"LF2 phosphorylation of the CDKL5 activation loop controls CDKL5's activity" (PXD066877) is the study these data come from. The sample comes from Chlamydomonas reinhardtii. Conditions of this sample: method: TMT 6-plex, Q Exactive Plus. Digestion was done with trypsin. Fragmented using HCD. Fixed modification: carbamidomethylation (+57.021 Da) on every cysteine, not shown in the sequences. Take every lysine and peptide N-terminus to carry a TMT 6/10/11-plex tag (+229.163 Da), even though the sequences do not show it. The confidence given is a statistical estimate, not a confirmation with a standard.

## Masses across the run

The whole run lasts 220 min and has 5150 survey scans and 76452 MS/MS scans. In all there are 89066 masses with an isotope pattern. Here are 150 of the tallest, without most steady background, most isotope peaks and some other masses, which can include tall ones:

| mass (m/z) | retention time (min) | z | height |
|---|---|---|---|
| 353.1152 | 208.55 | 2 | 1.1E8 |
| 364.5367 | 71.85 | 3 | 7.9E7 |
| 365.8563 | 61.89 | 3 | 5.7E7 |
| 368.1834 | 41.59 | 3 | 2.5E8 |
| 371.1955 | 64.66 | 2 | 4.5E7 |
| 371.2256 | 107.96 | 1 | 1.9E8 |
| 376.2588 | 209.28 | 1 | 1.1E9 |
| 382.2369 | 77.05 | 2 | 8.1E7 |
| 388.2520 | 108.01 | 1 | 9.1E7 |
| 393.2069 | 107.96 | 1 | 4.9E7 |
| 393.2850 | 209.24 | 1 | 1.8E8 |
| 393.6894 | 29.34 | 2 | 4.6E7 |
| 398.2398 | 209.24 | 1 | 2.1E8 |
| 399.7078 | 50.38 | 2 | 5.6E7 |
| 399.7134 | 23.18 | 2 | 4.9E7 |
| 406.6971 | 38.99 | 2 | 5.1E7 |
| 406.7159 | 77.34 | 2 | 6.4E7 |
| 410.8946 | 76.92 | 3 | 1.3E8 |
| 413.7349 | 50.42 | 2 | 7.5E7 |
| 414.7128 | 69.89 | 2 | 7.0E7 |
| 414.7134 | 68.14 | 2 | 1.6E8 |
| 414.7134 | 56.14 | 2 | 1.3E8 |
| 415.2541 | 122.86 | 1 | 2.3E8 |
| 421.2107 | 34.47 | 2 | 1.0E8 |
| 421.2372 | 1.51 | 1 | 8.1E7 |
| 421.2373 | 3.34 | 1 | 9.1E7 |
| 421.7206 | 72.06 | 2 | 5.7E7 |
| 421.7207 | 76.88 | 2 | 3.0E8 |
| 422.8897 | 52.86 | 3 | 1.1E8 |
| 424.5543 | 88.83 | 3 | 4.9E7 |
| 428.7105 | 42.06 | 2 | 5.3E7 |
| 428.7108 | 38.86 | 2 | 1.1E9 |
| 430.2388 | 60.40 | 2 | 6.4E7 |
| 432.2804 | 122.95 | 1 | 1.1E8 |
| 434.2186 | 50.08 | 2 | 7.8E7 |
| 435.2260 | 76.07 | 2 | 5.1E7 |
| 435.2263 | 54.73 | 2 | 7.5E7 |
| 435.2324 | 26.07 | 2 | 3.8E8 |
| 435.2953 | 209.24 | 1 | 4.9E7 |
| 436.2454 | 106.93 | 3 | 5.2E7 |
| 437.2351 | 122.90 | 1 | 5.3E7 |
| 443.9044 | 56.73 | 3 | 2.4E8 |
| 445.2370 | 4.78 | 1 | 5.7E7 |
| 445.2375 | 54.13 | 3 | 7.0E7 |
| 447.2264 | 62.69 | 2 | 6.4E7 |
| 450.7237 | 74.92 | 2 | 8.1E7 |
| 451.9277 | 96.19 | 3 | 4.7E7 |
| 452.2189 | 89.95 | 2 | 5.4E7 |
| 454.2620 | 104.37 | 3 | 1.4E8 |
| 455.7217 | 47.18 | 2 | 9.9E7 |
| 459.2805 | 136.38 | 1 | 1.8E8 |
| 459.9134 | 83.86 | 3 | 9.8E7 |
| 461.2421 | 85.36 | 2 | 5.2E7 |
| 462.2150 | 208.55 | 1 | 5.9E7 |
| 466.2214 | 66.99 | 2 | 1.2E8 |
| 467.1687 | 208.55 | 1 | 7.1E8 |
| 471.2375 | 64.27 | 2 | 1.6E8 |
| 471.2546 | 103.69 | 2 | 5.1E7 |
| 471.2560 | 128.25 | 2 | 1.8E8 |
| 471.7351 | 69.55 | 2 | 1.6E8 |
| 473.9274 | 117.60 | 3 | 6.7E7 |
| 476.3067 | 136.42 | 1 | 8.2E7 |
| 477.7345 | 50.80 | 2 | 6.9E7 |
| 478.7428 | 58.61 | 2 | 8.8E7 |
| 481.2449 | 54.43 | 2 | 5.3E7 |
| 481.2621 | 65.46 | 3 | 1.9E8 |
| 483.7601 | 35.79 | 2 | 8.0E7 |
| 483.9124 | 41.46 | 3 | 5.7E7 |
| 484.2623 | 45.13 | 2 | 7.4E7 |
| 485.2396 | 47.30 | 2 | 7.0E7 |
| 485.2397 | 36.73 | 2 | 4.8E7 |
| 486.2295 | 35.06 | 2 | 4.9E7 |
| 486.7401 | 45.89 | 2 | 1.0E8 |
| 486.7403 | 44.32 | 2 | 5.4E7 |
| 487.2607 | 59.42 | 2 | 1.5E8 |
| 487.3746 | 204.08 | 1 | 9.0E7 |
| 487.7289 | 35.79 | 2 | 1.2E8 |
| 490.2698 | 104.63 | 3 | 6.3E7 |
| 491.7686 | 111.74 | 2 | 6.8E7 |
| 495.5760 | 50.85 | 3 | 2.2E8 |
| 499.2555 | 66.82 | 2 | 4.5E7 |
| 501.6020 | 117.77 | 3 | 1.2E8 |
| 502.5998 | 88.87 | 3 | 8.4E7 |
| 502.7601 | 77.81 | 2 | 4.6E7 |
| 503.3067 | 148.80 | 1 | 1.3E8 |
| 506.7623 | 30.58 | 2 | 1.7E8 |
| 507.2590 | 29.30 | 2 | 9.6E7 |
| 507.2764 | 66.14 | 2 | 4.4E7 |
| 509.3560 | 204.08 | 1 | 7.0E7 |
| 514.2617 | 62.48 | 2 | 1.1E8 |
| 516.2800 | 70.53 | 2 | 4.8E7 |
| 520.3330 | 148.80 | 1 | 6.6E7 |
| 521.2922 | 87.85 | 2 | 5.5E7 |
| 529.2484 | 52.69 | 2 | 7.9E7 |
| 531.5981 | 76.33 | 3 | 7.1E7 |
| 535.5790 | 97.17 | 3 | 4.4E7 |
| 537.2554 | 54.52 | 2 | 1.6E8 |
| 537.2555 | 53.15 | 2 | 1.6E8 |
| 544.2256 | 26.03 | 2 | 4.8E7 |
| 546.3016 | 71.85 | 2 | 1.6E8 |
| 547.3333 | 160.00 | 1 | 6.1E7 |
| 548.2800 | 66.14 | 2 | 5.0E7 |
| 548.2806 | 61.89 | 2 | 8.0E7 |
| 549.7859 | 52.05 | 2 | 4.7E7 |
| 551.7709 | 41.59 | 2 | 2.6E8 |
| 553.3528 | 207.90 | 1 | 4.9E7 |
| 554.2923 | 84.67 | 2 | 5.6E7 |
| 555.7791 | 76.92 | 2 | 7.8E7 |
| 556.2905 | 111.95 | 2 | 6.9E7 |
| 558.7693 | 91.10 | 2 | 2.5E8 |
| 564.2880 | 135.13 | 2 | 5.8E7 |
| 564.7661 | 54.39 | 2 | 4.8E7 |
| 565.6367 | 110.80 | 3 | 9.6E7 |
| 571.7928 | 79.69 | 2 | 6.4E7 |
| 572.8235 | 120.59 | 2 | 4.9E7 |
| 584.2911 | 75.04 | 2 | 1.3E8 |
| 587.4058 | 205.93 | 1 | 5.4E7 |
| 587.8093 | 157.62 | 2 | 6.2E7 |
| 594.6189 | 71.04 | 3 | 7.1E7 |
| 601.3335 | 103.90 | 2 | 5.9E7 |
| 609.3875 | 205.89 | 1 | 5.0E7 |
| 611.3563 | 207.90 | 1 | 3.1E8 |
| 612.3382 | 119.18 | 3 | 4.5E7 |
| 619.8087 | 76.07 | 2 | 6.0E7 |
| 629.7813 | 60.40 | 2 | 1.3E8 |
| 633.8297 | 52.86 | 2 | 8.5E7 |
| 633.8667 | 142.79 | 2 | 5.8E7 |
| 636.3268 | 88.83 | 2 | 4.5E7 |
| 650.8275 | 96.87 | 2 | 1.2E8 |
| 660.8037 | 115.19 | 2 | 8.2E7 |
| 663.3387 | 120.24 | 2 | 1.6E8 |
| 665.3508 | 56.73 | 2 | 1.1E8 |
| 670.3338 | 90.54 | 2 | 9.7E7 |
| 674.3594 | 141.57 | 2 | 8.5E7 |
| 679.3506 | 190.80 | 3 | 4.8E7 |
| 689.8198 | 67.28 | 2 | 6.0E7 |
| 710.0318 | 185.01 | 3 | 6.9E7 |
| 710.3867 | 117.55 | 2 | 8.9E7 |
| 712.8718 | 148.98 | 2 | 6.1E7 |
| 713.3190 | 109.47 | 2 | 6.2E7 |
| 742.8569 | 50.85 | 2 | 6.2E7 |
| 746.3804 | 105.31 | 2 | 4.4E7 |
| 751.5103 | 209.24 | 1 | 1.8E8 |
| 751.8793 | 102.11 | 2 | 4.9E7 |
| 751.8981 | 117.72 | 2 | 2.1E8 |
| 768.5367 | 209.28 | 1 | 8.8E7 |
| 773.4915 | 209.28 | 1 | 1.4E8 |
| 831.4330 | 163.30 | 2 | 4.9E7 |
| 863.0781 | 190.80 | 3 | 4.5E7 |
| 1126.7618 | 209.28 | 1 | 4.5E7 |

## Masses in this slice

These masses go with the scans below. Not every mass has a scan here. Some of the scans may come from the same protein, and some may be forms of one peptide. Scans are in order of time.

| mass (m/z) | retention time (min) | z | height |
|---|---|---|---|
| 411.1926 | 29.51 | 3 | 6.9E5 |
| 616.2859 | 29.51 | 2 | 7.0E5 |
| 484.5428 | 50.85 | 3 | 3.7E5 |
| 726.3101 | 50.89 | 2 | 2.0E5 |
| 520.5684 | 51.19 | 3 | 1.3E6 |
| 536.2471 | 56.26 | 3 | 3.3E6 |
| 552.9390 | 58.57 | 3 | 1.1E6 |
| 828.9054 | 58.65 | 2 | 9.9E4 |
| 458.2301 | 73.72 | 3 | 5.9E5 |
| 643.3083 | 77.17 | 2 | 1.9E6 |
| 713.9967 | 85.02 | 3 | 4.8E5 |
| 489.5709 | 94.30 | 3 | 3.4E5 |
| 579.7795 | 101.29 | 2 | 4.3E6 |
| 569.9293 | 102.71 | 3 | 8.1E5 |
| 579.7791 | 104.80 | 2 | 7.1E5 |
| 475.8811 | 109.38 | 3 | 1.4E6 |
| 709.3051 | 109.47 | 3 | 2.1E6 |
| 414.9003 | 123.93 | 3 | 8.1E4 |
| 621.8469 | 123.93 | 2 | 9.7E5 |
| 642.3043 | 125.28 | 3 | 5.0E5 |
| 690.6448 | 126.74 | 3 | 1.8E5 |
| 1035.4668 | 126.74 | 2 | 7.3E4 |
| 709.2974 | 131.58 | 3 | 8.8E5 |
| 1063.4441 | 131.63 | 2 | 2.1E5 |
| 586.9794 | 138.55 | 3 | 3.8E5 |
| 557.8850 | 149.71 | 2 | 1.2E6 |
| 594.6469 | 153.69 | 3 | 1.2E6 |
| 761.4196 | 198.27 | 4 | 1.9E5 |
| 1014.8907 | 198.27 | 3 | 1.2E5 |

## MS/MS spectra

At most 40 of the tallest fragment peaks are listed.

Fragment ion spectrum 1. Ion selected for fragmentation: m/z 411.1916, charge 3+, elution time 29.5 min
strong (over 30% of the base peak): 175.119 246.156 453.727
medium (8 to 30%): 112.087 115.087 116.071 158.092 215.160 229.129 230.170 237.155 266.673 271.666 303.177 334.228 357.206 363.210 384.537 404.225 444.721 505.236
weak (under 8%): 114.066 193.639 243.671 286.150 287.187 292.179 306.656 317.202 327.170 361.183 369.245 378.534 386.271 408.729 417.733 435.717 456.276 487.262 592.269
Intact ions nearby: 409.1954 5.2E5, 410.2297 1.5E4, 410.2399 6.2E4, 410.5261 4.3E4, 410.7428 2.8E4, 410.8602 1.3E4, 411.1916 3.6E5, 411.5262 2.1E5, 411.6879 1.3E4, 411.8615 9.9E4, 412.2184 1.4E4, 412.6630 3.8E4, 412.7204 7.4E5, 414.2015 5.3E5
Annotated peaks: y1 at 175.119, y2 at 246.156, y3 at 361.183, y5 at 505.236, y6 at 592.269, b1 at 317.202, b2++ at 237.155, y1-NH3 at 158.092, y2-NH3 at 229.129, b2-NH3 at 456.276, b3-H3PO4++ at 271.666, b7-H3PO4++ at 444.721, p-H3PO4+++ at 378.534, R-NH3 immonium at 112.087, tag ion at 230.170
Candidate: SRS(ph)SGSDAR
Confidence in the match: 90%
From: Uncharacterized protein (CHLRE_16g652350v5, A0A2K3CT01)

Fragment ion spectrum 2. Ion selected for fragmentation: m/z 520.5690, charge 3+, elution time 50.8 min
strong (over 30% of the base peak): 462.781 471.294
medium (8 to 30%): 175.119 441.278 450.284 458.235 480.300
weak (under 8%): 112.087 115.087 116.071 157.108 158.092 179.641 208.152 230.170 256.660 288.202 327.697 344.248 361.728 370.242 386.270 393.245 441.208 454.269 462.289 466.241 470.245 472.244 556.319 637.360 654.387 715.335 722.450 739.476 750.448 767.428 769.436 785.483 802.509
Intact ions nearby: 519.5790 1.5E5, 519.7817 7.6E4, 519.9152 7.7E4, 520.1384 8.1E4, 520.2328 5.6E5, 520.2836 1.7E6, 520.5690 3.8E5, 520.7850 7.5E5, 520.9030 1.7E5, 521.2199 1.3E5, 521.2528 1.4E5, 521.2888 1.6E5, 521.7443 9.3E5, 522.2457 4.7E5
Annotated peaks: y1 at 175.119, b1 at 386.270, y1-H2O at 157.108, y1-NH3 at 158.092, b5-H3PO4 at 654.387, b5-H3PO4++ at 327.697, R-NH3 immonium at 112.087, tag ion at 230.170
Candidate: RAGAS(ph)SPGS(ph)PAGR
Confidence in the match: 50%
Also possible: RAGAS(ph)S(ph)PGSPAGR (prob. 35%); RAGASS(ph)PGS(ph)PAGR (prob. 5%)
Localization is not certain.
From: Protein CLP1 homolog (CHLRE_03g194800v5, A0A2K3DYJ8)

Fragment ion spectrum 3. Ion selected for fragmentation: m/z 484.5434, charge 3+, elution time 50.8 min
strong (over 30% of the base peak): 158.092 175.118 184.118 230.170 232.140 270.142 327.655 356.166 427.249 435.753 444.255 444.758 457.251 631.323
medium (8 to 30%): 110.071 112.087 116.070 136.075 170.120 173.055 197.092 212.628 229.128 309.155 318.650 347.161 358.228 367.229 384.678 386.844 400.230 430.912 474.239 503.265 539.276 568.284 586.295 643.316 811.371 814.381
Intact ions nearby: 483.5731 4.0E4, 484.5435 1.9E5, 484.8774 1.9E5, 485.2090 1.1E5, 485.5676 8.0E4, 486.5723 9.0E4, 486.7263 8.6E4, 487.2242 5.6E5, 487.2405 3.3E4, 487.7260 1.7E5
Annotated peaks: y1 at 175.118, y2 at 232.140, b1 at 367.229, b1++ at 184.118, b2++ at 212.628, b3 at 539.276, b3++ at 270.142, b4++ at 327.655, b5++ at 356.166, b6++ at 384.678, y1-NH3 at 158.092, y4-H3PO4 at 400.230, y5-H3PO4 at 457.251, y5-H3PO4++ at 229.128, y6-H3PO4 at 586.295, y7-H3PO4 at 643.316, b4-H2O++ at 318.650, b5-H2O++ at 347.161, internal-GD at 173.055, H immonium at 110.071, R-NH3 immonium at 112.087, tag ion at 230.170
Candidate: HGDDGGEGS(ph)VGR
Confidence in the match: 99%
From: Cyclic nucleotide-binding domain-containing protein (CHLRE_10g450100v5, A0A2K3DB39)

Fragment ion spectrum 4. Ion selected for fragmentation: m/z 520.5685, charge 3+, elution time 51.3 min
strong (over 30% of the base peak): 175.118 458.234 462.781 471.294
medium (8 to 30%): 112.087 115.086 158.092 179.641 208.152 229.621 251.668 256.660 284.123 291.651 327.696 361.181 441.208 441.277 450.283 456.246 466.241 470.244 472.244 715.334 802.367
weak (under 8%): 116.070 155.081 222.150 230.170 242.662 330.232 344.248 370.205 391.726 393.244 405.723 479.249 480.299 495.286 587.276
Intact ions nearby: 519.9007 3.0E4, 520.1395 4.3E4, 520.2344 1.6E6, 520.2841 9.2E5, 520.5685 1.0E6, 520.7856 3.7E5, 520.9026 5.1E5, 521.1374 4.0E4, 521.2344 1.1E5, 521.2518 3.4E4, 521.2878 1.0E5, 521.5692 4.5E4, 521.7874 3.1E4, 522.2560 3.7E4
Annotated peaks: y1 at 175.118, y1-NH3 at 158.092, y5-NH3 at 470.244, b5-H3PO4++ at 327.696, R-NH3 immonium at 112.087, tag ion at 230.170
Candidate: RAGAS(ph)S(ph)PGSPAGR
Confidence in the match: 35%
Also possible: RAGAS(ph)SPGS(ph)PAGR (prob. 20%)
Localization is not certain.
From: Protein CLP1 homolog (CHLRE_03g194800v5, A0A2K3DYJ8), if the peptide is right

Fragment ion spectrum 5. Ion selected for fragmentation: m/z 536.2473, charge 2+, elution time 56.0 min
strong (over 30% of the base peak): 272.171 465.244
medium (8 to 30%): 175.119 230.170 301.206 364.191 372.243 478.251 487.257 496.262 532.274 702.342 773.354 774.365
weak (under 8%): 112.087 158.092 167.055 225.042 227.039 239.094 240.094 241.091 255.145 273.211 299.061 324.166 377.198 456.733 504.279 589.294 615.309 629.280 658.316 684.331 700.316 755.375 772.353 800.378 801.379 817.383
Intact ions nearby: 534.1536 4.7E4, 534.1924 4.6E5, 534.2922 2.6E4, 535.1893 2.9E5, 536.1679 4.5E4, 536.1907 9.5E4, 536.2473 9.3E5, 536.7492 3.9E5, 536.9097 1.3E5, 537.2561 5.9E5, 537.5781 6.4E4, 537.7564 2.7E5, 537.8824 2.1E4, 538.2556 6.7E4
Annotated peaks: y1 at 175.119, y2 at 272.171, b1 at 301.206, b2 at 372.243, b3 at 532.274, y1-NH3 at 158.092, y2-NH3 at 255.145, b4-H2O at 615.309, b5-H3PO4 at 702.342, a1 at 273.211, a3 at 504.279, p-H3PO4++ at 487.257, R-NH3 immonium at 112.087, tag ion at 230.170
Candidate: AACTS(ph)PR
Confidence in the match: 95%
From: Uncharacterized protein (CHLRE_02g095144v5, A0A2K3E1W1)

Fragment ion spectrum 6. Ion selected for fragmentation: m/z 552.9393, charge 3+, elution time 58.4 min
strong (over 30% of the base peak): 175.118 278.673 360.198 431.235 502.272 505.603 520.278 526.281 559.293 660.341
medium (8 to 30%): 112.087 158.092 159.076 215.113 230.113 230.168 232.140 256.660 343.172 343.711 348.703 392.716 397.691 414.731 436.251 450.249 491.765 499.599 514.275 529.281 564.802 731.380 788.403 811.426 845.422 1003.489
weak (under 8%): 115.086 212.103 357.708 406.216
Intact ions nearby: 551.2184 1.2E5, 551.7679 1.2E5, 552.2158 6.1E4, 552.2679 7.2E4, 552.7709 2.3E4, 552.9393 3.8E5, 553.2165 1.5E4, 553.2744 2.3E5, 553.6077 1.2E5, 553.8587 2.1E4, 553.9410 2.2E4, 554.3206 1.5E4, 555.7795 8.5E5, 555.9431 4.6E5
Annotated peaks: y1 at 175.118, y2 at 232.140, y4 at 360.198, y5 at 431.235, y6 at 502.272, y7 at 559.293, y8 at 660.341, y9 at 731.380, y10 at 788.403, y11 at 845.422, y13 at 1003.489, y1-NH3 at 158.092, y2-NH3 at 215.113, y4-NH3 at 343.172, b3-H3PO4++ at 278.673, b5-H3PO4++ at 357.708, b5-H2O++ at 397.691, b7-H3PO4++ at 414.731, b8-H3PO4++ at 450.249, b10-H3PO4++ at 529.281, b11-H3PO4++ at 564.802, p-H3PO4+++ at 520.278, internal-GT at 159.076, internal-GAT-H2O at 212.103, internal-GAT at 230.113, R-NH3 immonium at 112.087, tag ion at 230.168
Candidate: RTS(ph)GTGGATGAAGAGR
Confidence in the match: 85%
Also possible: RT(ph)SGTGGATGAAGAGR (prob. 15%)
Localization is not certain.
From: Uncharacterized protein (CHLRE_17g722450v5, A0A2K3CQE0)

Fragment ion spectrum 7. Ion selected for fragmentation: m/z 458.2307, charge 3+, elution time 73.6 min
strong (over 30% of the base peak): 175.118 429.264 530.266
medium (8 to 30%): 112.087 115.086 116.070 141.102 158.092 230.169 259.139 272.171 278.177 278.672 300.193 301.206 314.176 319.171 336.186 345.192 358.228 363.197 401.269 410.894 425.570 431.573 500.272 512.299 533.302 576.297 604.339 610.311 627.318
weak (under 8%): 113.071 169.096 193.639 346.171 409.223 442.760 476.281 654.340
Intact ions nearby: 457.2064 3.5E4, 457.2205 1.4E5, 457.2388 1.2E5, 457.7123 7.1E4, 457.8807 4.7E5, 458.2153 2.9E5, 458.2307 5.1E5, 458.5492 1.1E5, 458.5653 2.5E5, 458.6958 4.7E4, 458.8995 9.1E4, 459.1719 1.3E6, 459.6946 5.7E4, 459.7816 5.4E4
Annotated peaks: y1 at 175.118, y3 at 363.197, y4 at 476.281, y5 at 533.302, y6 at 604.339, b1++ at 193.639, y1-NH3 at 158.092, y2-NH3 at 259.139, y3-NH3 at 346.171, b3-H3PO4++ at 278.672, b4-H3PO4++ at 336.186, b8-H3PO4++ at 500.272, p-H3PO4+++ at 425.570, R-NH3 immonium at 112.087, tag ion at 230.169
Candidate: RTS(ph)DAGLSTR
Confidence in the match: 75%
Also possible: RT(ph)SDAGLSTR (prob. 20%)
Localization is not certain.
From: Cyclic nucleotide-binding domain-containing protein (CHLRE_10g450100v5, A0A2K3DB39)

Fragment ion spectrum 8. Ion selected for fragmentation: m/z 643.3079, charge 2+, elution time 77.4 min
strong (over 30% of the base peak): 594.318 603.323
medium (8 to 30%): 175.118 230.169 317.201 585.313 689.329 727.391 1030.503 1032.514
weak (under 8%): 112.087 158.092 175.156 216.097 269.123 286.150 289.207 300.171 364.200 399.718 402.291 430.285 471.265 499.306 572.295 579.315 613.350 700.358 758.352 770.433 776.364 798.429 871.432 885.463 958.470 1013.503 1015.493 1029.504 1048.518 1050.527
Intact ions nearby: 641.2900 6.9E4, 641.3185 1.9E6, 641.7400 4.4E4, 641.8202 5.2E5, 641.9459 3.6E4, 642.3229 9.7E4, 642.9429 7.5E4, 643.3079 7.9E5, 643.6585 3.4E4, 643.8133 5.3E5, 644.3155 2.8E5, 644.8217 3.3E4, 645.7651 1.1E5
Annotated peaks: y1 at 175.118, y7 at 689.329, b1 at 317.201, b2 at 430.285, y1-NH3 at 158.092, y2-NH3 at 286.150, y8-H3PO4 at 758.352, y9-H3PO4 at 871.432, b3-H3PO4 at 499.306, b5-H3PO4 at 613.350, b6-H3PO4 at 727.391, b7-H3PO4 at 798.429, b8-H3PO4 at 885.463, b9-H3PO4 at 1013.503, a1 at 289.207, a2 at 402.291, p-H3PO4++ at 594.318, internal-SQ at 216.097, R-NH3 immonium at 112.087, tag ion at 230.169
Candidate: SIS(ph)GGNASQR
Confidence in the match: 99%
From: non-specific serine/threonine protein kinase (CHLRE_02g114750v5, A0A2K3E3A7)

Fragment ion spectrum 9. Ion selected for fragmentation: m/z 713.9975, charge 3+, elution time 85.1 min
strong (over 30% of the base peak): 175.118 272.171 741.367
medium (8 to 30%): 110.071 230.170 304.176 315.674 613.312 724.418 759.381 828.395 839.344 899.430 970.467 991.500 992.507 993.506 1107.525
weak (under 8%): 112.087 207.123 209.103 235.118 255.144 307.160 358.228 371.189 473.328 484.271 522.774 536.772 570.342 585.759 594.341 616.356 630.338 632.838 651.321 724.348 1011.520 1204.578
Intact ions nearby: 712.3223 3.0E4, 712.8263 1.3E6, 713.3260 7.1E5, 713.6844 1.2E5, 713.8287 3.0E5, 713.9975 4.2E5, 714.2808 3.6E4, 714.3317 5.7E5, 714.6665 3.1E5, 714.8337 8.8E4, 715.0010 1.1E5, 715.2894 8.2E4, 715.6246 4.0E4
Annotated peaks: y1 at 175.118, y9 at 741.367, y10 at 828.395, y11 at 899.430, y12 at 970.467, y13 at 1107.525, y14 at 1204.578, y15++ at 651.321, b1 at 358.228, b5 at 839.344, b8++ at 585.759, b3-H3PO4 at 484.271, b4-H3PO4 at 613.312, b8-H3PO4++ at 536.772, internal-PH-CO at 207.123, internal-HA at 209.103, internal-PH at 235.118, H immonium at 110.071, R-NH3 immonium at 112.087, tag ion at 230.170
Candidate: QGS(ph)EQPPHAASPGGSGPGGR
Confidence in the match: 99%
From: non-specific serine/threonine protein kinase (CHLRE_02g114750v5, A0A2K3E3A7)

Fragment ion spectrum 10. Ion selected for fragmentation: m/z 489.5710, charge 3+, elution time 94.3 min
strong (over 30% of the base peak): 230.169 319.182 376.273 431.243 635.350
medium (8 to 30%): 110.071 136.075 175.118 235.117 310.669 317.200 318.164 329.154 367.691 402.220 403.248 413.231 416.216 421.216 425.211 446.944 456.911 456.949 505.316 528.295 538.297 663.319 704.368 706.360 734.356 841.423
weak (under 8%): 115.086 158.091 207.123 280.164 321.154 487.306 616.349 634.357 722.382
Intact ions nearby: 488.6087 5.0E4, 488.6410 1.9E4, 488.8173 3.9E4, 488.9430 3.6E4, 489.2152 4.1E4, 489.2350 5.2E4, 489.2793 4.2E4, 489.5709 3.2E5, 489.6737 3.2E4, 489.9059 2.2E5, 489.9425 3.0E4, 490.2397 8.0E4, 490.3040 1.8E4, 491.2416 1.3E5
Annotated peaks: y1 at 175.118, y3 at 425.211, y4 at 538.297, y5 at 635.350, b1 at 317.200, b2 at 431.243, b3 at 528.295, y1-NH3 at 158.091, y2-NH3 at 321.154, y6-H3PO4 at 704.368, y7-H3PO4 at 841.423, y7-H3PO4++ at 421.216, b2-H2O at 413.231, b5-H3PO4++ at 367.691, b6-H3PO4++ at 416.216, a2 at 403.248, p-H3PO4+++ at 456.911, internal-PH-CO at 207.123, internal-PH at 235.117, H immonium at 110.071, Y immonium at 136.075, tag ion at 230.169
Candidate: SNPHS(ph)PISYR
Confidence in the match: 99%
From: Uncharacterized protein (CHLRE_02g095144v5, A0A2K3E1W1)

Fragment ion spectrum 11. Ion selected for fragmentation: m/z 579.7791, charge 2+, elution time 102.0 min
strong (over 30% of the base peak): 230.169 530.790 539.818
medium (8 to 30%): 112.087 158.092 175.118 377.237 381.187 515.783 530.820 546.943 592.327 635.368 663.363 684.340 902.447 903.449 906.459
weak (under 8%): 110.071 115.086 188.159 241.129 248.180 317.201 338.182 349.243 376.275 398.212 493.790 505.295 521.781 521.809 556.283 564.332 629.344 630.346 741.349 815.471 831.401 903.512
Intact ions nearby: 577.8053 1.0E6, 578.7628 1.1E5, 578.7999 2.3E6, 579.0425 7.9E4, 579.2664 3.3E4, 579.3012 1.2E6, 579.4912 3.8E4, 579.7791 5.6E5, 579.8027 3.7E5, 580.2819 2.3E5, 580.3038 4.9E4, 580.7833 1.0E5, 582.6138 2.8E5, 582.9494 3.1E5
Annotated peaks: y1 at 175.118, b1 at 377.237, b2 at 505.295, b3 at 592.327, b4 at 663.363, y1-NH3 at 158.092, y4-H3PO4 at 398.212, y6-H3PO4 at 556.283, y7-H3PO4 at 684.340, a1 at 349.243, a3 at 564.332, a4 at 635.368, p-H3PO4++ at 530.790, R-NH3 immonium at 112.087, tag ion at 230.169
Candidate: FQSAPGS(ph)R
Confidence in the match: 99%
From: Sulfur stress regulator (Sac3, Q9ZSM9)

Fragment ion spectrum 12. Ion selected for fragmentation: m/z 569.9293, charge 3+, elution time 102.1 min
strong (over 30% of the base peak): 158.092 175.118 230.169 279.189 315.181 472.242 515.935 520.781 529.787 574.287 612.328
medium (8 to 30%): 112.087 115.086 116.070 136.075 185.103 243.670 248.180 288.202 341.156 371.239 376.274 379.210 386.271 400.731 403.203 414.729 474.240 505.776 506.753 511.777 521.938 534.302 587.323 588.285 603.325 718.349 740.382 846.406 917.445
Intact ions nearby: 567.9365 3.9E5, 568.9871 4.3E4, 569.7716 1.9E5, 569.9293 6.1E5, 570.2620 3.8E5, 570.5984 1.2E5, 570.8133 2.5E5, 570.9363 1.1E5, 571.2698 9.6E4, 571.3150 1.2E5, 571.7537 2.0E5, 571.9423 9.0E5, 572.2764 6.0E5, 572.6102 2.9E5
Annotated peaks: y1 at 175.118, y2 at 288.202, b1 at 386.271, b3++ at 315.181, b5++ at 379.210, b6++ at 414.729, b7++ at 472.242, y1-NH3 at 158.092, y3-CH4SO at 371.239, y4-CH4SO at 534.302, b3-NH3 at 612.328, b5-NH3 at 740.382, b8-H3PO4++ at 506.753, b9-H3PO4++ at 588.285, b11-H3PO4++ at 718.349, R-NH3 immonium at 112.087, Y immonium at 136.075, tag ion at 230.169
Candidate: RQDAGADS(ph)YM(ox)LR
Confidence in the match: 98%
From: Cyclic nucleotide-binding domain-containing protein (CHLRE_10g450100v5, A0A2K3DB39)

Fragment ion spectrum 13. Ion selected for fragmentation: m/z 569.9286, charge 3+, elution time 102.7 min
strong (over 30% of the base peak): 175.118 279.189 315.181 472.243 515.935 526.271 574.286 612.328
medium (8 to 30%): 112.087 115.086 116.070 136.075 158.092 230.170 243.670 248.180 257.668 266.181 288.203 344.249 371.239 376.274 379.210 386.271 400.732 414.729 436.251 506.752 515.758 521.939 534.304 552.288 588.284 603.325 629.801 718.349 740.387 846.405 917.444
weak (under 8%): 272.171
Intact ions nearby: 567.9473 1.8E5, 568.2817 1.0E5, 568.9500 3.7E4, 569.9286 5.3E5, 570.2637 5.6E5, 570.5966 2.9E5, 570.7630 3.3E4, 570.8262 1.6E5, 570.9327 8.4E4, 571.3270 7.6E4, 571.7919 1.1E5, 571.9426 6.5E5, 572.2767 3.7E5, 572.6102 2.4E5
The same precursor as scan 12. Shared peaks include that scan's b1, b3++, b5++, b6++, b7++, y1 and y2.
Annotated peaks: y1 at 175.118, y2 at 288.203, b1 at 386.271, b2++ at 257.668, b3++ at 315.181, b5++ at 379.210, b6++ at 414.729, b7++ at 472.243, y1-NH3 at 158.092, y3-CH4SO at 371.239, y4-CH4SO at 534.304, b3-NH3 at 612.328, b5-NH3 at 740.387, b8-H3PO4++ at 506.752, b9-H3PO4++ at 588.284, b11-H3PO4++ at 718.349, R-NH3 immonium at 112.087, Y immonium at 136.075, tag ion at 230.170
Candidate: RQDAGADS(ph)YM(ox)LR
Confidence in the match: 98%
From: Cyclic nucleotide-binding domain-containing protein (CHLRE_10g450100v5, A0A2K3DB39)

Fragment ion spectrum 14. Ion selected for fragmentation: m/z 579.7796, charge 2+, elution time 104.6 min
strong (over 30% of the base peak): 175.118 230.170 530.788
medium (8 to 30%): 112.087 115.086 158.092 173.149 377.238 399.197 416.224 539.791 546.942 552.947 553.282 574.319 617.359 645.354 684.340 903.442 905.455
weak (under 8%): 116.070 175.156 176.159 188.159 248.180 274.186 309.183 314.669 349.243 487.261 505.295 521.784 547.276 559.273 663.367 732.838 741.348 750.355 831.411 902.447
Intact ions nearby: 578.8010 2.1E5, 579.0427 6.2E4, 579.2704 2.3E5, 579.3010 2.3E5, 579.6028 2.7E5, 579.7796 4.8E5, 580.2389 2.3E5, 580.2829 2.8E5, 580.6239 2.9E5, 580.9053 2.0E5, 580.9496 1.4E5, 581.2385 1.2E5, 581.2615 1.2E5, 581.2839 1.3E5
Same precursor as scan 11, but 3 min later. A modification may sit on another residue here, which would move the fragments between the two sites. Recurring here: scan 11's b1, b2 and y1.
Annotated peaks: y1 at 175.118, y4 at 416.224, y5 at 487.261, b1 at 377.238, b2 at 505.295, y1-NH3 at 158.092, y4-NH3 at 399.197, y7-H3PO4 at 684.340, b3-H3PO4 at 574.319, b4-H3PO4 at 645.354, a1 at 349.243, p-H3PO4++ at 530.788, R-NH3 immonium at 112.087, tag ion at 230.170
Candidate: FQS(ph)APGSR
Confidence in the match: 99%
From: Sulfur stress regulator (Sac3, Q9ZSM9)

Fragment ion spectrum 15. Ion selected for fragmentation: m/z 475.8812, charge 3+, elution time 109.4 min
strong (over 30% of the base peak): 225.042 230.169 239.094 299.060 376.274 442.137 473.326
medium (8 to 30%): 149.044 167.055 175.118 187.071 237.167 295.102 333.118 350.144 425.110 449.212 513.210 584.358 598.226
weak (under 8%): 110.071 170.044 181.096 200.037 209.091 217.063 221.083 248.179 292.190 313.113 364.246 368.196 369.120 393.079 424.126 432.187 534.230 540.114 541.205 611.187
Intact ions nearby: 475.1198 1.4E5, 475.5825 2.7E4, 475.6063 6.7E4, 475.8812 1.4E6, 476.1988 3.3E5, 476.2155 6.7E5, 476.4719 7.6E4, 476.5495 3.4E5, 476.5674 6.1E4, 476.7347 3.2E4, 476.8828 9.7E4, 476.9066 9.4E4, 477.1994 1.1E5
Annotated peaks: none made
Candidate: no confident match

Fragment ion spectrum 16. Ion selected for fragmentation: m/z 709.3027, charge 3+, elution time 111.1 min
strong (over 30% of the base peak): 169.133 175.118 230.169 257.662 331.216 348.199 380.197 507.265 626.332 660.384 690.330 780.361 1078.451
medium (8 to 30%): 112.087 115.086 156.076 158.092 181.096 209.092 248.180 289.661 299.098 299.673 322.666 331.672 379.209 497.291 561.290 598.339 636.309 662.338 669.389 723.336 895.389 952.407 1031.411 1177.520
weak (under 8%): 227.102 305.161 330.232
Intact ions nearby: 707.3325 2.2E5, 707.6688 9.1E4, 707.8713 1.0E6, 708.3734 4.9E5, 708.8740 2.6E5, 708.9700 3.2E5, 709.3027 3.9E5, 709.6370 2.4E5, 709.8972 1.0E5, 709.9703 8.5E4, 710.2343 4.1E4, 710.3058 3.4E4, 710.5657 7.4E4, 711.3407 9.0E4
Annotated peaks: y1 at 175.118, y3 at 379.209, y5 at 507.265, y6 at 636.309, y7 at 723.336, y8 at 780.361, y9 at 895.389, y10 at 952.407, y1-NH3 at 158.092, y2-NH3 at 305.161, y12-H3PO4 at 1078.451, y13-H3PO4 at 1177.520, b3-CH4SO at 561.290, b4-CH4SO at 690.330, R-NH3 immonium at 112.087, tag ion at 230.169
Candidate: M(ox)TM(ox)EPVGS(ph)GDGSEGAGFR
Confidence in the match: 85%
From: Radial spoke protein 10 (CHLRE_16g690450v5, A0A2K3CU78)

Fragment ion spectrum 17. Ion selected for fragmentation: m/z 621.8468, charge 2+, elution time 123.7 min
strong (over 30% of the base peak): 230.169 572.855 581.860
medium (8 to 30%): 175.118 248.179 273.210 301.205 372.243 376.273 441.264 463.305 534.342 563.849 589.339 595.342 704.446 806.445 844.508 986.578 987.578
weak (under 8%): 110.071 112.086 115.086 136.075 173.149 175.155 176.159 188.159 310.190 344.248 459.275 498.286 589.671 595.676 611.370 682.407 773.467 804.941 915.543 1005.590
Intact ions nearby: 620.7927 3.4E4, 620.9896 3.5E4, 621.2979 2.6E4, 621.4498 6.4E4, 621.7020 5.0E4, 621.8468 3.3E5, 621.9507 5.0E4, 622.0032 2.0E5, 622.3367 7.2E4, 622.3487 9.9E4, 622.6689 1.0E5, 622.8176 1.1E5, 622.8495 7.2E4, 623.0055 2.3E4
Annotated peaks: y1 at 376.273, y2 at 463.305, y3 at 534.342, y5 at 704.446, b1 at 301.205, b2 at 372.243, y6-H3PO4 at 773.467, y7-H3PO4 at 844.508, b3-H3PO4 at 441.264, b4-H3PO4 at 498.286, b5-H3PO4 at 611.370, b6-H3PO4 at 682.407, a1 at 273.210, a2 at 344.248, p-H3PO4++ at 572.855, tag ion at 230.169
Candidate: AAS(ph)GLASK
Confidence in the match: 98%
From: Cyclic nucleotide-binding domain-containing protein (CHLRE_10g450100v5, A0A2K3DB39)

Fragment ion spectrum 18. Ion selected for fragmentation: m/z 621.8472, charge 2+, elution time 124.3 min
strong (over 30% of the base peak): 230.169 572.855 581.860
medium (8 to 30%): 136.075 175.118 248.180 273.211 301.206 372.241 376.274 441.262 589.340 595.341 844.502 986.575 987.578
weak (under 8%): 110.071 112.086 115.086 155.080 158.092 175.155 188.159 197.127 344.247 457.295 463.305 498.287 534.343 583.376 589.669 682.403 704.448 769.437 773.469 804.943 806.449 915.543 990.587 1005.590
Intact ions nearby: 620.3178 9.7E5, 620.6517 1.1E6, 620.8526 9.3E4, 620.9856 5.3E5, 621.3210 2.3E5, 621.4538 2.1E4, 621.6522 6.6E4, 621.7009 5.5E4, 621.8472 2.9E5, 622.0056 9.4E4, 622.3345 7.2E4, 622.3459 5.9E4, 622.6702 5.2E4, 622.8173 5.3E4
The same precursor as scan 17. The peaks in common include that scan's b1, b2, y1, y2, y3 and y5.
Annotated peaks: y1 at 376.274, y2 at 463.305, y3 at 534.343, y5 at 704.448, b1 at 301.206, b2 at 372.241, y6-H3PO4 at 773.469, y7-H3PO4 at 844.502, b3-H3PO4 at 441.262, b4-H3PO4 at 498.287, b6-H3PO4 at 682.403, b7-H3PO4 at 769.437, a1 at 273.211, a2 at 344.247, p-H3PO4++ at 572.855, tag ion at 230.169
Candidate: AAS(ph)GLASK
Confidence in the match: 98%
From: Cyclic nucleotide-binding domain-containing protein (CHLRE_10g450100v5, A0A2K3DB39)

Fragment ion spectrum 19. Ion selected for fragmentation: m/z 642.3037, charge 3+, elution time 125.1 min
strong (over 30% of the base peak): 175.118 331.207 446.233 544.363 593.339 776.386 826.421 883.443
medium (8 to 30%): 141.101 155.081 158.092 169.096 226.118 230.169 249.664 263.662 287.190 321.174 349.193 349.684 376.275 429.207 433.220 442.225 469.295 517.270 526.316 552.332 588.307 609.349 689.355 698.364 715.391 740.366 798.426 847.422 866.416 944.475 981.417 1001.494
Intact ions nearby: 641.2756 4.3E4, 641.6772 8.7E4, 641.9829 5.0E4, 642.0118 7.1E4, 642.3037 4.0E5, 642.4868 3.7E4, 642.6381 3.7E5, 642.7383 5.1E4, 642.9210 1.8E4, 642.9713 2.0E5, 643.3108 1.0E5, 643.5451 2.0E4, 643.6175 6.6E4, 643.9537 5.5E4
Annotated peaks: y1 at 175.118, y3 at 331.207, y4 at 446.233, y5 at 517.270, y6 at 588.307, y7 at 689.355, y8 at 776.386, y9 at 847.422, y10 at 944.475, y11 at 1001.494, b1 at 287.190, b8 at 981.417, y1-NH3 at 158.092, y4-NH3 at 429.207, b3-H3PO4 at 469.295, b4-H3PO4 at 526.316, b6-H3PO4 at 698.364, b7-H3PO4 at 826.421, b8-H3PO4 at 883.443, internal-PA-CO at 141.101, internal-GP at 155.081, internal-PA at 169.096, internal-GPA at 226.118, tag ion at 230.169
Candidate: GIS(ph)GDGQGPASTAAN(deam)GVR
Confidence in the match: 90%
From: non-specific serine/threonine protein kinase (CHLRE_02g114750v5, A0A2K3E3A7)

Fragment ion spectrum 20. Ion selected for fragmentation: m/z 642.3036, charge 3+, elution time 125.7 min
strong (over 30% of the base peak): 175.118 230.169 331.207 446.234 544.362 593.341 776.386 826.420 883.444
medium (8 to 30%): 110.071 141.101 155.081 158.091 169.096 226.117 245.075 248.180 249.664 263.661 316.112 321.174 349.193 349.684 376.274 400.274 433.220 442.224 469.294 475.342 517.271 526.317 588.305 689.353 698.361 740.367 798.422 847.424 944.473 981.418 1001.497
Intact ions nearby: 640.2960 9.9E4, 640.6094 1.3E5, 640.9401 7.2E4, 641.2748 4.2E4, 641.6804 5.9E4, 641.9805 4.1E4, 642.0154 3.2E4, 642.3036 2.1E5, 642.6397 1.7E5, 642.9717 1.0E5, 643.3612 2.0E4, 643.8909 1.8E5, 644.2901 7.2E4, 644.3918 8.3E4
Same precursor as scan 19. The peaks in common include that scan's y4, y5, y6, y7, y8, y9, y10 and y11.
Annotated peaks: y1 at 175.118, y3 at 331.207, y4 at 446.234, y5 at 517.271, y6 at 588.305, y7 at 689.353, y8 at 776.386, y9 at 847.424, y10 at 944.473, y11 at 1001.497, b2 at 400.274, b8 at 981.418, y1-NH3 at 158.091, b3-H3PO4 at 469.294, b4-H3PO4 at 526.317, b6-H3PO4 at 698.361, b7-H3PO4 at 826.420, b8-H3PO4 at 883.444, internal-PA-CO at 141.101, internal-GP at 155.081, internal-PA at 169.096, internal-GPA at 226.117, tag ion at 230.169
Candidate: GIS(ph)GDGQGPASTAAN(deam)GVR
Confidence in the match: 90%
From: non-specific serine/threonine protein kinase (CHLRE_02g114750v5, A0A2K3E3A7)

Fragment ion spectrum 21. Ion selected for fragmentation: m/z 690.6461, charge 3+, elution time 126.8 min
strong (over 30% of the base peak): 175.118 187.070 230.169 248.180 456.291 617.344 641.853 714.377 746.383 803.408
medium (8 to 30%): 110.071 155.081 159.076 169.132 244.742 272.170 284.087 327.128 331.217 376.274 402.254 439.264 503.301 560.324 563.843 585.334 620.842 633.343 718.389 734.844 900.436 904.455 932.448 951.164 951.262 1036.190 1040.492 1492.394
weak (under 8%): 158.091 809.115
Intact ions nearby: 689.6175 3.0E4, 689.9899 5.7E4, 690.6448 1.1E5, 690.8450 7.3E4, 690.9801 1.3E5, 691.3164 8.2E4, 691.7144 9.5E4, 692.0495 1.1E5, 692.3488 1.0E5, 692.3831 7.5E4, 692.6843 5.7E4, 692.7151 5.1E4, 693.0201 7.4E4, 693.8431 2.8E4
Annotated peaks: y1 at 175.118, y4 at 456.291, y5 at 585.334, y6 at 714.377, y8 at 900.436, b1 at 331.217, b2 at 402.254, b3 at 503.301, b4 at 560.324, b5 at 617.344, b6 at 746.383, b7 at 803.408, b8 at 932.448, y1-NH3 at 158.091, y4-NH3 at 439.264, y10-H3PO4 at 1040.492, a6 at 718.389, a8 at 904.455, internal-TG at 159.076, internal-GE at 187.070, tag ion at 230.169
Candidate: TATGGEGEAS(ph)GEEEPALR
Confidence in the match: 99%
From: Cyclic nucleotide-binding domain-containing protein (CHLRE_10g450100v5, A0A2K3DB39)

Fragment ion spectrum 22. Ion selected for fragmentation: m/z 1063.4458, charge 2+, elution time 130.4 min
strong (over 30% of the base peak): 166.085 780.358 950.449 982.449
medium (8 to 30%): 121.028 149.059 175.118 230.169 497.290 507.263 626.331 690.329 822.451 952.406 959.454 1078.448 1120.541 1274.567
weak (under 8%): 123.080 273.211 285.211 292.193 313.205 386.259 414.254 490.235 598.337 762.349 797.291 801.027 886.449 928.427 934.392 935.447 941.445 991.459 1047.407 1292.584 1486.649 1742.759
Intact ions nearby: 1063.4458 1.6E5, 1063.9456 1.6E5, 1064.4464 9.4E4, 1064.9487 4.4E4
The same neutral mass as scan 16, at another charge, but 19 min later. The peaks in common include scan 16's y1, y5, y8 and y10.
Annotated peaks: y1 at 175.118, y5 at 507.263, y8 at 780.358, y10 at 952.406, b6 at 950.449, y5-NH3 at 490.235, y8-H2O at 762.349, y10-H2O at 934.392, y12-H3PO4 at 1078.448, y14-H3PO4 at 1274.567, b2-CH4SO at 414.254, b4-CH4SO at 690.329, b6-CH4SO at 886.449, tag ion at 230.169
Candidate: M(ox)TM(ox)EPVGS(ph)GDGSEGAGFR
Confidence in the match: 90%
From: Radial spoke protein 10 (CHLRE_16g690450v5, A0A2K3CU78)

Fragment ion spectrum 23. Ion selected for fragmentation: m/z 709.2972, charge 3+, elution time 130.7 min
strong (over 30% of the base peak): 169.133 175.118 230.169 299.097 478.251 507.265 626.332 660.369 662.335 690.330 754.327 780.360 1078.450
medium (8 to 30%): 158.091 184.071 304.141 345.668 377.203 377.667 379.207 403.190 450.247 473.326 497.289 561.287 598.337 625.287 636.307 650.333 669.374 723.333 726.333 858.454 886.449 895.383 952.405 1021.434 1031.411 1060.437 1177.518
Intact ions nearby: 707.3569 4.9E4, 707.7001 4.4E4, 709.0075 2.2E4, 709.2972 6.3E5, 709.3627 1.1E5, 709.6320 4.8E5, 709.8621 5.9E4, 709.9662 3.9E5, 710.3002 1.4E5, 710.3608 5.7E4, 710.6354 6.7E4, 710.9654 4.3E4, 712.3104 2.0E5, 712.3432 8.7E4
The same neutral mass as scan 22, at another charge and at about the same time. Recurring here: that scan's y1, y5, y8 and y10.
Annotated peaks: y1 at 175.118, y3 at 379.207, y4 at 450.247, y5 at 507.265, y6 at 636.307, y7 at 723.333, y8 at 780.360, y9 at 895.383, y10 at 952.405, b1 at 377.203, b2 at 478.251, b3 at 625.287, b4 at 754.327, y1-NH3 at 158.091, y11-H3PO4 at 1021.434, y12-H3PO4 at 1078.450, y13-H3PO4 at 1177.518, b3-CH4SO at 561.287, b4-CH4SO at 690.330, b6-CH4SO at 886.449, a4 at 726.333, tag ion at 230.169
Candidate: M(ox)TM(ox)EPVGS(ph)GDGSEGAGFR
Confidence in the match: 99%
From: Radial spoke protein 10 (CHLRE_16g690450v5, A0A2K3CU78)

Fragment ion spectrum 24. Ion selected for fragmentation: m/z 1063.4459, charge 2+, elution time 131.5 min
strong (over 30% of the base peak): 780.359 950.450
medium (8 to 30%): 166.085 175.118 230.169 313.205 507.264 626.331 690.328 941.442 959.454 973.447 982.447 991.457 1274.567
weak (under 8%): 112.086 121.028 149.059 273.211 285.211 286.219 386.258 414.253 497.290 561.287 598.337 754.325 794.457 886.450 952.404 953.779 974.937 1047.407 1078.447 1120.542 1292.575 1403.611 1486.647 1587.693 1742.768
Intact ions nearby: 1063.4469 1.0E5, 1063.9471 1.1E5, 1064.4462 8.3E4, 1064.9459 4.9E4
The same precursor as scan 22. Shared peaks include scan 22's b6, y1, y5, y8 and y10.
Annotated peaks: y1 at 175.118, y5 at 507.264, y8 at 780.359, y10 at 952.404, b4 at 754.325, b6 at 950.450, y12-H3PO4 at 1078.447, y14-H3PO4 at 1274.567, y15-H3PO4 at 1403.611, b2-CH4SO at 414.253, b3-CH4SO at 561.287, b4-CH4SO at 690.328, b6-CH4SO at 886.450, R-NH3 immonium at 112.086, tag ion at 230.169
Candidate: M(ox)TM(ox)EPVGS(ph)GDGSEGAGFR
Confidence in the match: 90%
From: Radial spoke protein 10 (CHLRE_16g690450v5, A0A2K3CU78)

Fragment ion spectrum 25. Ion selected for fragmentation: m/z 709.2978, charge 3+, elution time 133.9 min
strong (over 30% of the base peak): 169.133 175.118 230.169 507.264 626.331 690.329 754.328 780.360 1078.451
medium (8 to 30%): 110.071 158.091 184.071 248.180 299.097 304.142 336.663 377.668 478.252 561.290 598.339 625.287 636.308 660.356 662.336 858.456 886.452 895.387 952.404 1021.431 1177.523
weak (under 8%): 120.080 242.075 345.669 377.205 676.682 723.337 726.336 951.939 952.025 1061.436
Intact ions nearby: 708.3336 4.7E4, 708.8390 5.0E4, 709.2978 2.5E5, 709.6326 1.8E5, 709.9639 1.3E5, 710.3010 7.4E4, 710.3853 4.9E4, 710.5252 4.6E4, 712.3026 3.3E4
Same precursor as scan 23, but 3 min later. Recurring here: scan 23's b4, y1, y5, y6, y7, y8, y9 and y10.
Annotated peaks: y1 at 175.118, y5 at 507.264, y6 at 636.308, y7 at 723.337, y8 at 780.360, y9 at 895.387, y10 at 952.404, b1 at 377.205, b2 at 478.252, b3 at 625.287, b4 at 754.328, y1-NH3 at 158.091, y11-H3PO4 at 1021.431, y12-H3PO4 at 1078.451, y13-H3PO4 at 1177.523, b3-CH4SO at 561.290, b4-CH4SO at 690.329, b6-CH4SO at 886.452, a4 at 726.336, F immonium at 120.080, tag ion at 230.169
Candidate: M(ox)TM(ox)EPVGS(ph)GDGSEGAGFR
Confidence in the match: 99%
From: Radial spoke protein 10 (CHLRE_16g690450v5, A0A2K3CU78)

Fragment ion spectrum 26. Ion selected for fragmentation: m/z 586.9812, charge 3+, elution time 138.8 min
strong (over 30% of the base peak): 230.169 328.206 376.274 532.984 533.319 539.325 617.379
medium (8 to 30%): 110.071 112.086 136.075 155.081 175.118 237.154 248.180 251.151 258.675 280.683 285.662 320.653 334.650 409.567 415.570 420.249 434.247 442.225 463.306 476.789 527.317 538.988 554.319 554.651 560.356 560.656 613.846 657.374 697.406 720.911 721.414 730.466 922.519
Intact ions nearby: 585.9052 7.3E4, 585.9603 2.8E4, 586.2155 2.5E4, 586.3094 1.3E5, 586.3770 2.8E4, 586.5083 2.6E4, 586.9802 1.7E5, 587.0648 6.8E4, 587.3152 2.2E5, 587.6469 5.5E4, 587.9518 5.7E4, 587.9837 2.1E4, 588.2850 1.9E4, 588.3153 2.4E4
Annotated peaks: y1 at 376.274, y2 at 463.306, y3 at 560.356, y3++ at 280.683, y4 at 617.379, y5 at 730.466, b2++ at 237.154, b4-H3PO4++ at 328.206, p-H3PO4+++ at 554.319, R-NH3 immonium at 112.086, tag ion at 230.169, p-H3PO4+++ isotope at 554.651
Candidate: SRLS(ph)M(ox)ELGPSK
Confidence in the match: 95%
From: Cyclic nucleotide-binding domain-containing protein (CHLRE_10g450100v5, A0A2K3DB39)

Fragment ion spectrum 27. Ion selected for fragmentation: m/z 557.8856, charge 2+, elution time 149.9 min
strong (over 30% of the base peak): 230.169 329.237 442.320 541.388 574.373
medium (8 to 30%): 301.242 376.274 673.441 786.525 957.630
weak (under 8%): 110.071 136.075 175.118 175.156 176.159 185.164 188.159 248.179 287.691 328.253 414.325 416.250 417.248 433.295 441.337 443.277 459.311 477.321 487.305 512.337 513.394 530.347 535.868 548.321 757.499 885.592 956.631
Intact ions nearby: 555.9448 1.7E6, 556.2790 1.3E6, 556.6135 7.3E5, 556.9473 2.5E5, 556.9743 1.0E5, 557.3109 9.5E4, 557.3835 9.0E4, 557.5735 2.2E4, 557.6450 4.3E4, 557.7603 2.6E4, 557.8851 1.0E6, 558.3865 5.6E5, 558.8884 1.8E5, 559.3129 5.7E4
Annotated peaks: none made
Candidate: unknown

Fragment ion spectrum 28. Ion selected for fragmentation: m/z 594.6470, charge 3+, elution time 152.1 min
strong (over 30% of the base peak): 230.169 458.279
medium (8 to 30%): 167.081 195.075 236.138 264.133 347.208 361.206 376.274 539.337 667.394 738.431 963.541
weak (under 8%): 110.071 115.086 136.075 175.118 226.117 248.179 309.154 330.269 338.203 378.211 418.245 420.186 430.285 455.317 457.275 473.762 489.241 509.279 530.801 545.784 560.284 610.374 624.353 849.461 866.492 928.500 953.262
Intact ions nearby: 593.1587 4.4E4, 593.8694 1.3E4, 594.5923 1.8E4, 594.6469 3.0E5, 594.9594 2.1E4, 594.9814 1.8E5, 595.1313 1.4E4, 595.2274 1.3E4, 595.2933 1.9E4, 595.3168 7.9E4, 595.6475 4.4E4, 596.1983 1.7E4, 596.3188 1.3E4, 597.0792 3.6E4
Annotated peaks: none made
Candidate: unknown

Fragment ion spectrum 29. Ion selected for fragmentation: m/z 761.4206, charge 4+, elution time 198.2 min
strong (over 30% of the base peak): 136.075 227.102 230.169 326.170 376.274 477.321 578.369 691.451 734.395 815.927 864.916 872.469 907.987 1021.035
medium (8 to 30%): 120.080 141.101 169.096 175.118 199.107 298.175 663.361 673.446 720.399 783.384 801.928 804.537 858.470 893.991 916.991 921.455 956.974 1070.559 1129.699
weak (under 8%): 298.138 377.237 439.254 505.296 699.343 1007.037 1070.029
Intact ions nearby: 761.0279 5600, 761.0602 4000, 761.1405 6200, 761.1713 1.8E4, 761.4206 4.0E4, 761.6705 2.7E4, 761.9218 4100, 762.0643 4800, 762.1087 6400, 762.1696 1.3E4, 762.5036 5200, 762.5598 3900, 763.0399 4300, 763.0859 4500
Annotated peaks: y1 at 376.274, y2 at 477.321, y3 at 578.369, y4 at 691.451, y5 at 804.537, y8 at 1129.699, b1 at 377.237, b2 at 505.296, b4 at 663.361, b11++ at 699.343, b13++ at 783.384, b14++ at 864.916, b15++ at 921.455, b16++ at 956.974, b18++ at 1070.029, y4-H2O at 673.446, b13-H3PO4++ at 734.395, b14-H3PO4++ at 815.927, b15-H3PO4++ at 872.469, b16-H3PO4++ at 907.987, b18-H3PO4++ at 1021.035, b19-H3PO4++ at 1070.559, internal-AP-CO at 141.101, internal-AP at 169.096, internal-PE-CO at 199.107, internal-PE at 227.102, internal-APE at 298.138, internal-PEV at 326.170, internal-PEVI at 439.254, F immonium at 120.080, Y immonium at 136.075, tag ion at 230.169
Candidate: FQSAPGSRVGT(ph)PAYLAPEVILTTK via the M+1 peak
Confidence in the match: 70%
Also possible: FQSAPGS(ph)RVGTPAYLAPEVILTTK via the M+1 peak (prob. 25%)
Localization is not certain.
From: Sulfur stress regulator (Sac3, Q9ZSM9)

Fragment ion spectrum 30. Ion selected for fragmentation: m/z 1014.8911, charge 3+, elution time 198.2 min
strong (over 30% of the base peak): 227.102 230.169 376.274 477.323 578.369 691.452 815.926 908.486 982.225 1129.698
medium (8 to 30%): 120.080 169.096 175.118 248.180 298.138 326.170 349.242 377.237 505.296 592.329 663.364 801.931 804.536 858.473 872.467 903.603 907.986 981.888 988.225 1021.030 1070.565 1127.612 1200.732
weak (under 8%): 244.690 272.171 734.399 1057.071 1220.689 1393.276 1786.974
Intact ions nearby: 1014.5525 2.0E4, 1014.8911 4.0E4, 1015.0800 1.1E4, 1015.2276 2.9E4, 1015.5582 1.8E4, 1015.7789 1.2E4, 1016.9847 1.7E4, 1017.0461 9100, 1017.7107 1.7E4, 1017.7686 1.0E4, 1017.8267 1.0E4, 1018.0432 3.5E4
Annotated peaks: y1 at 376.274, y2 at 477.323, y3 at 578.369, y4 at 691.452, y5 at 804.536, y6 at 903.603, y8 at 1129.698, y9 at 1200.732, b1 at 377.237, b2 at 505.296, b3 at 592.329, b4 at 663.364, b13-H3PO4++ at 734.399, b14-H3PO4++ at 815.926, b15-H3PO4++ at 872.467, b16-H3PO4++ at 907.986, b18-H3PO4++ at 1021.030, b19-H3PO4++ at 1070.565, a1 at 349.242, p-H3PO4+++ at 981.888, internal-AP at 169.096, internal-PE at 227.102, internal-APE at 298.138, internal-PEV at 326.170, F immonium at 120.080, tag ion at 230.169, b16-H3PO4++ isotope at 908.486, p-H3PO4+++ isotope at 982.225
Candidate: FQSAPGSRVGT(ph)PAYLAPEVILTTK via the M+1 peak
Confidence in the match: 70%
Also possible: FQSAPGS(ph)RVGTPAYLAPEVILTTK via the M+1 peak (prob. 25%)
Localization is not certain.
From: Sulfur stress regulator (Sac3, Q9ZSM9)

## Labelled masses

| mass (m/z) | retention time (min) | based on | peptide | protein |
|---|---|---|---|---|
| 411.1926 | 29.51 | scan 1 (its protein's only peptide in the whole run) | SRS(ph)SGSDAR | Uncharacterized protein (A0A2K3CT01) (rests on one peptide) |
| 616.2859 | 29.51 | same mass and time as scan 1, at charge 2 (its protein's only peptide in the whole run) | SRS(ph)SGSDAR | Uncharacterized protein (A0A2K3CT01) (rests on one peptide) |
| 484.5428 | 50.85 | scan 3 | HGDDGGEGS(ph)VGR | Cyclic nucleotide-binding domain-containing protein (A0A2K3DB39) |
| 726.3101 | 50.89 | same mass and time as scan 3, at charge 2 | HGDDGGEGS(ph)VGR | Cyclic nucleotide-binding domain-containing protein (A0A2K3DB39) |
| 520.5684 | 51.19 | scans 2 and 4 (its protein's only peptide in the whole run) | RAGAS(ph)SPGS(ph)PAGR (site uncertain) | Protein CLP1 homolog (A0A2K3DYJ8) (rests on one peptide) |
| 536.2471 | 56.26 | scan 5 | AACTS(ph)PR | Uncharacterized protein (A0A2K3E1W1) |
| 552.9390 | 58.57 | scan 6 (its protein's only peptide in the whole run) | RTS(ph)GTGGATGAAGAGR (site uncertain) | Uncharacterized protein (A0A2K3CQE0) (rests on one peptide) |
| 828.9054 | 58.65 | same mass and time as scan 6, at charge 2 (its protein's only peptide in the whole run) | RTS(ph)GTGGATGAAGAGR (site uncertain) | Uncharacterized protein (A0A2K3CQE0) (rests on one peptide) |
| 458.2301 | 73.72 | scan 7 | RTS(ph)DAGLSTR (site uncertain) | Cyclic nucleotide-binding domain-containing protein (A0A2K3DB39) |
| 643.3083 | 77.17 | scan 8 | SIS(ph)GGNASQR | non-specific serine/threonine protein kinase (A0A2K3E3A7) |
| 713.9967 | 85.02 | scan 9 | QGS(ph)EQPPHAASPGGSGPGGR | non-specific serine/threonine protein kinase (A0A2K3E3A7) |
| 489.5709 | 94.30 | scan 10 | SNPHS(ph)PISYR | Uncharacterized protein (A0A2K3E1W1) |
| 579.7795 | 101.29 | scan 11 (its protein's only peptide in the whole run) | FQSAPGS(ph)R | Sac3 (rests on one peptide) |
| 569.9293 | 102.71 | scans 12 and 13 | RQDAGADS(ph)YM(ox)LR | Cyclic nucleotide-binding domain-containing protein (A0A2K3DB39) |
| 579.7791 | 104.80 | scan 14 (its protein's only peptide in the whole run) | FQS(ph)APGSR | Sac3 (rests on one peptide) |
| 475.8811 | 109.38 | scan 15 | not assigned | - |
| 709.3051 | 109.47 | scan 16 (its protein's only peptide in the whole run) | M(ox)TM(ox)EPVGS(ph)GDGSEGAGFR | Radial spoke protein 10 (A0A2K3CU78) (rests on one peptide) |
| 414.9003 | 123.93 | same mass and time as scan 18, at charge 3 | AAS(ph)GLASK | Cyclic nucleotide-binding domain-containing protein (A0A2K3DB39) |
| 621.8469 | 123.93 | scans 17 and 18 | AAS(ph)GLASK | Cyclic nucleotide-binding domain-containing protein (A0A2K3DB39) |
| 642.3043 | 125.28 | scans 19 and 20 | GIS(ph)GDGQGPASTAAN(deam)GVR | non-specific serine/threonine protein kinase (A0A2K3E3A7) |
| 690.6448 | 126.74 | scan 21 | TATGGEGEAS(ph)GEEEPALR | Cyclic nucleotide-binding domain-containing protein (A0A2K3DB39) |
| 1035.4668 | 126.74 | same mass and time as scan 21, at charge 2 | TATGGEGEAS(ph)GEEEPALR | Cyclic nucleotide-binding domain-containing protein (A0A2K3DB39) |
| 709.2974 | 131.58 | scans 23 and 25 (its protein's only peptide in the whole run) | M(ox)TM(ox)EPVGS(ph)GDGSEGAGFR | Radial spoke protein 10 (A0A2K3CU78) (rests on one peptide) |
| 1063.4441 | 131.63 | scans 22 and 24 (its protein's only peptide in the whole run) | M(ox)TM(ox)EPVGS(ph)GDGSEGAGFR | Radial spoke protein 10 (A0A2K3CU78) (rests on one peptide) |
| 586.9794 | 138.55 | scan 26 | SRLS(ph)M(ox)ELGPSK | Cyclic nucleotide-binding domain-containing protein (A0A2K3DB39) |
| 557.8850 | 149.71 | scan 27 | not assigned | - |
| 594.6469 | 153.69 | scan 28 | not assigned | - |
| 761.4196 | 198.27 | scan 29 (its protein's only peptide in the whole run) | FQSAPGSRVGT(ph)PAYLAPEVILTTK via the M+1 peak (site uncertain) | Sac3 (rests on one peptide) |
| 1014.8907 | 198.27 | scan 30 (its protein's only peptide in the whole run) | FQSAPGSRVGT(ph)PAYLAPEVILTTK via the M+1 peak (site uncertain) | Sac3 (rests on one peptide) |

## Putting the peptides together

- Scans 3, 7, 12, 13, 17, 18, 21 and 26: 6 peptides of Cyclic nucleotide-binding domain-containing protein (CHLRE_10g450100v5, A0A2K3DB39). These scans cover residues 883-892, 1082-1092, 1895-1906, 1985-1992 and 2042-2071 of its 3545 residues.
- Scans 5 and 10: 2 peptides of Uncharacterized protein (CHLRE_02g095144v5, A0A2K3E1W1). These scans cover residues 283-289 and 333-342 of its 863 residues.
- Scans 8, 9, 19 and 20: 3 peptides of non-specific serine/threonine protein kinase (CHLRE_02g114750v5, A0A2K3E3A7). These scans cover residues 686-723 and 909-918 of its 1041 residues.
- Scans 11, 14, 29 and 30: 2 peptides of Sulfur stress regulator (Sac3, Q9ZSM9). These scans cover residues 171-194 of its 357 residues.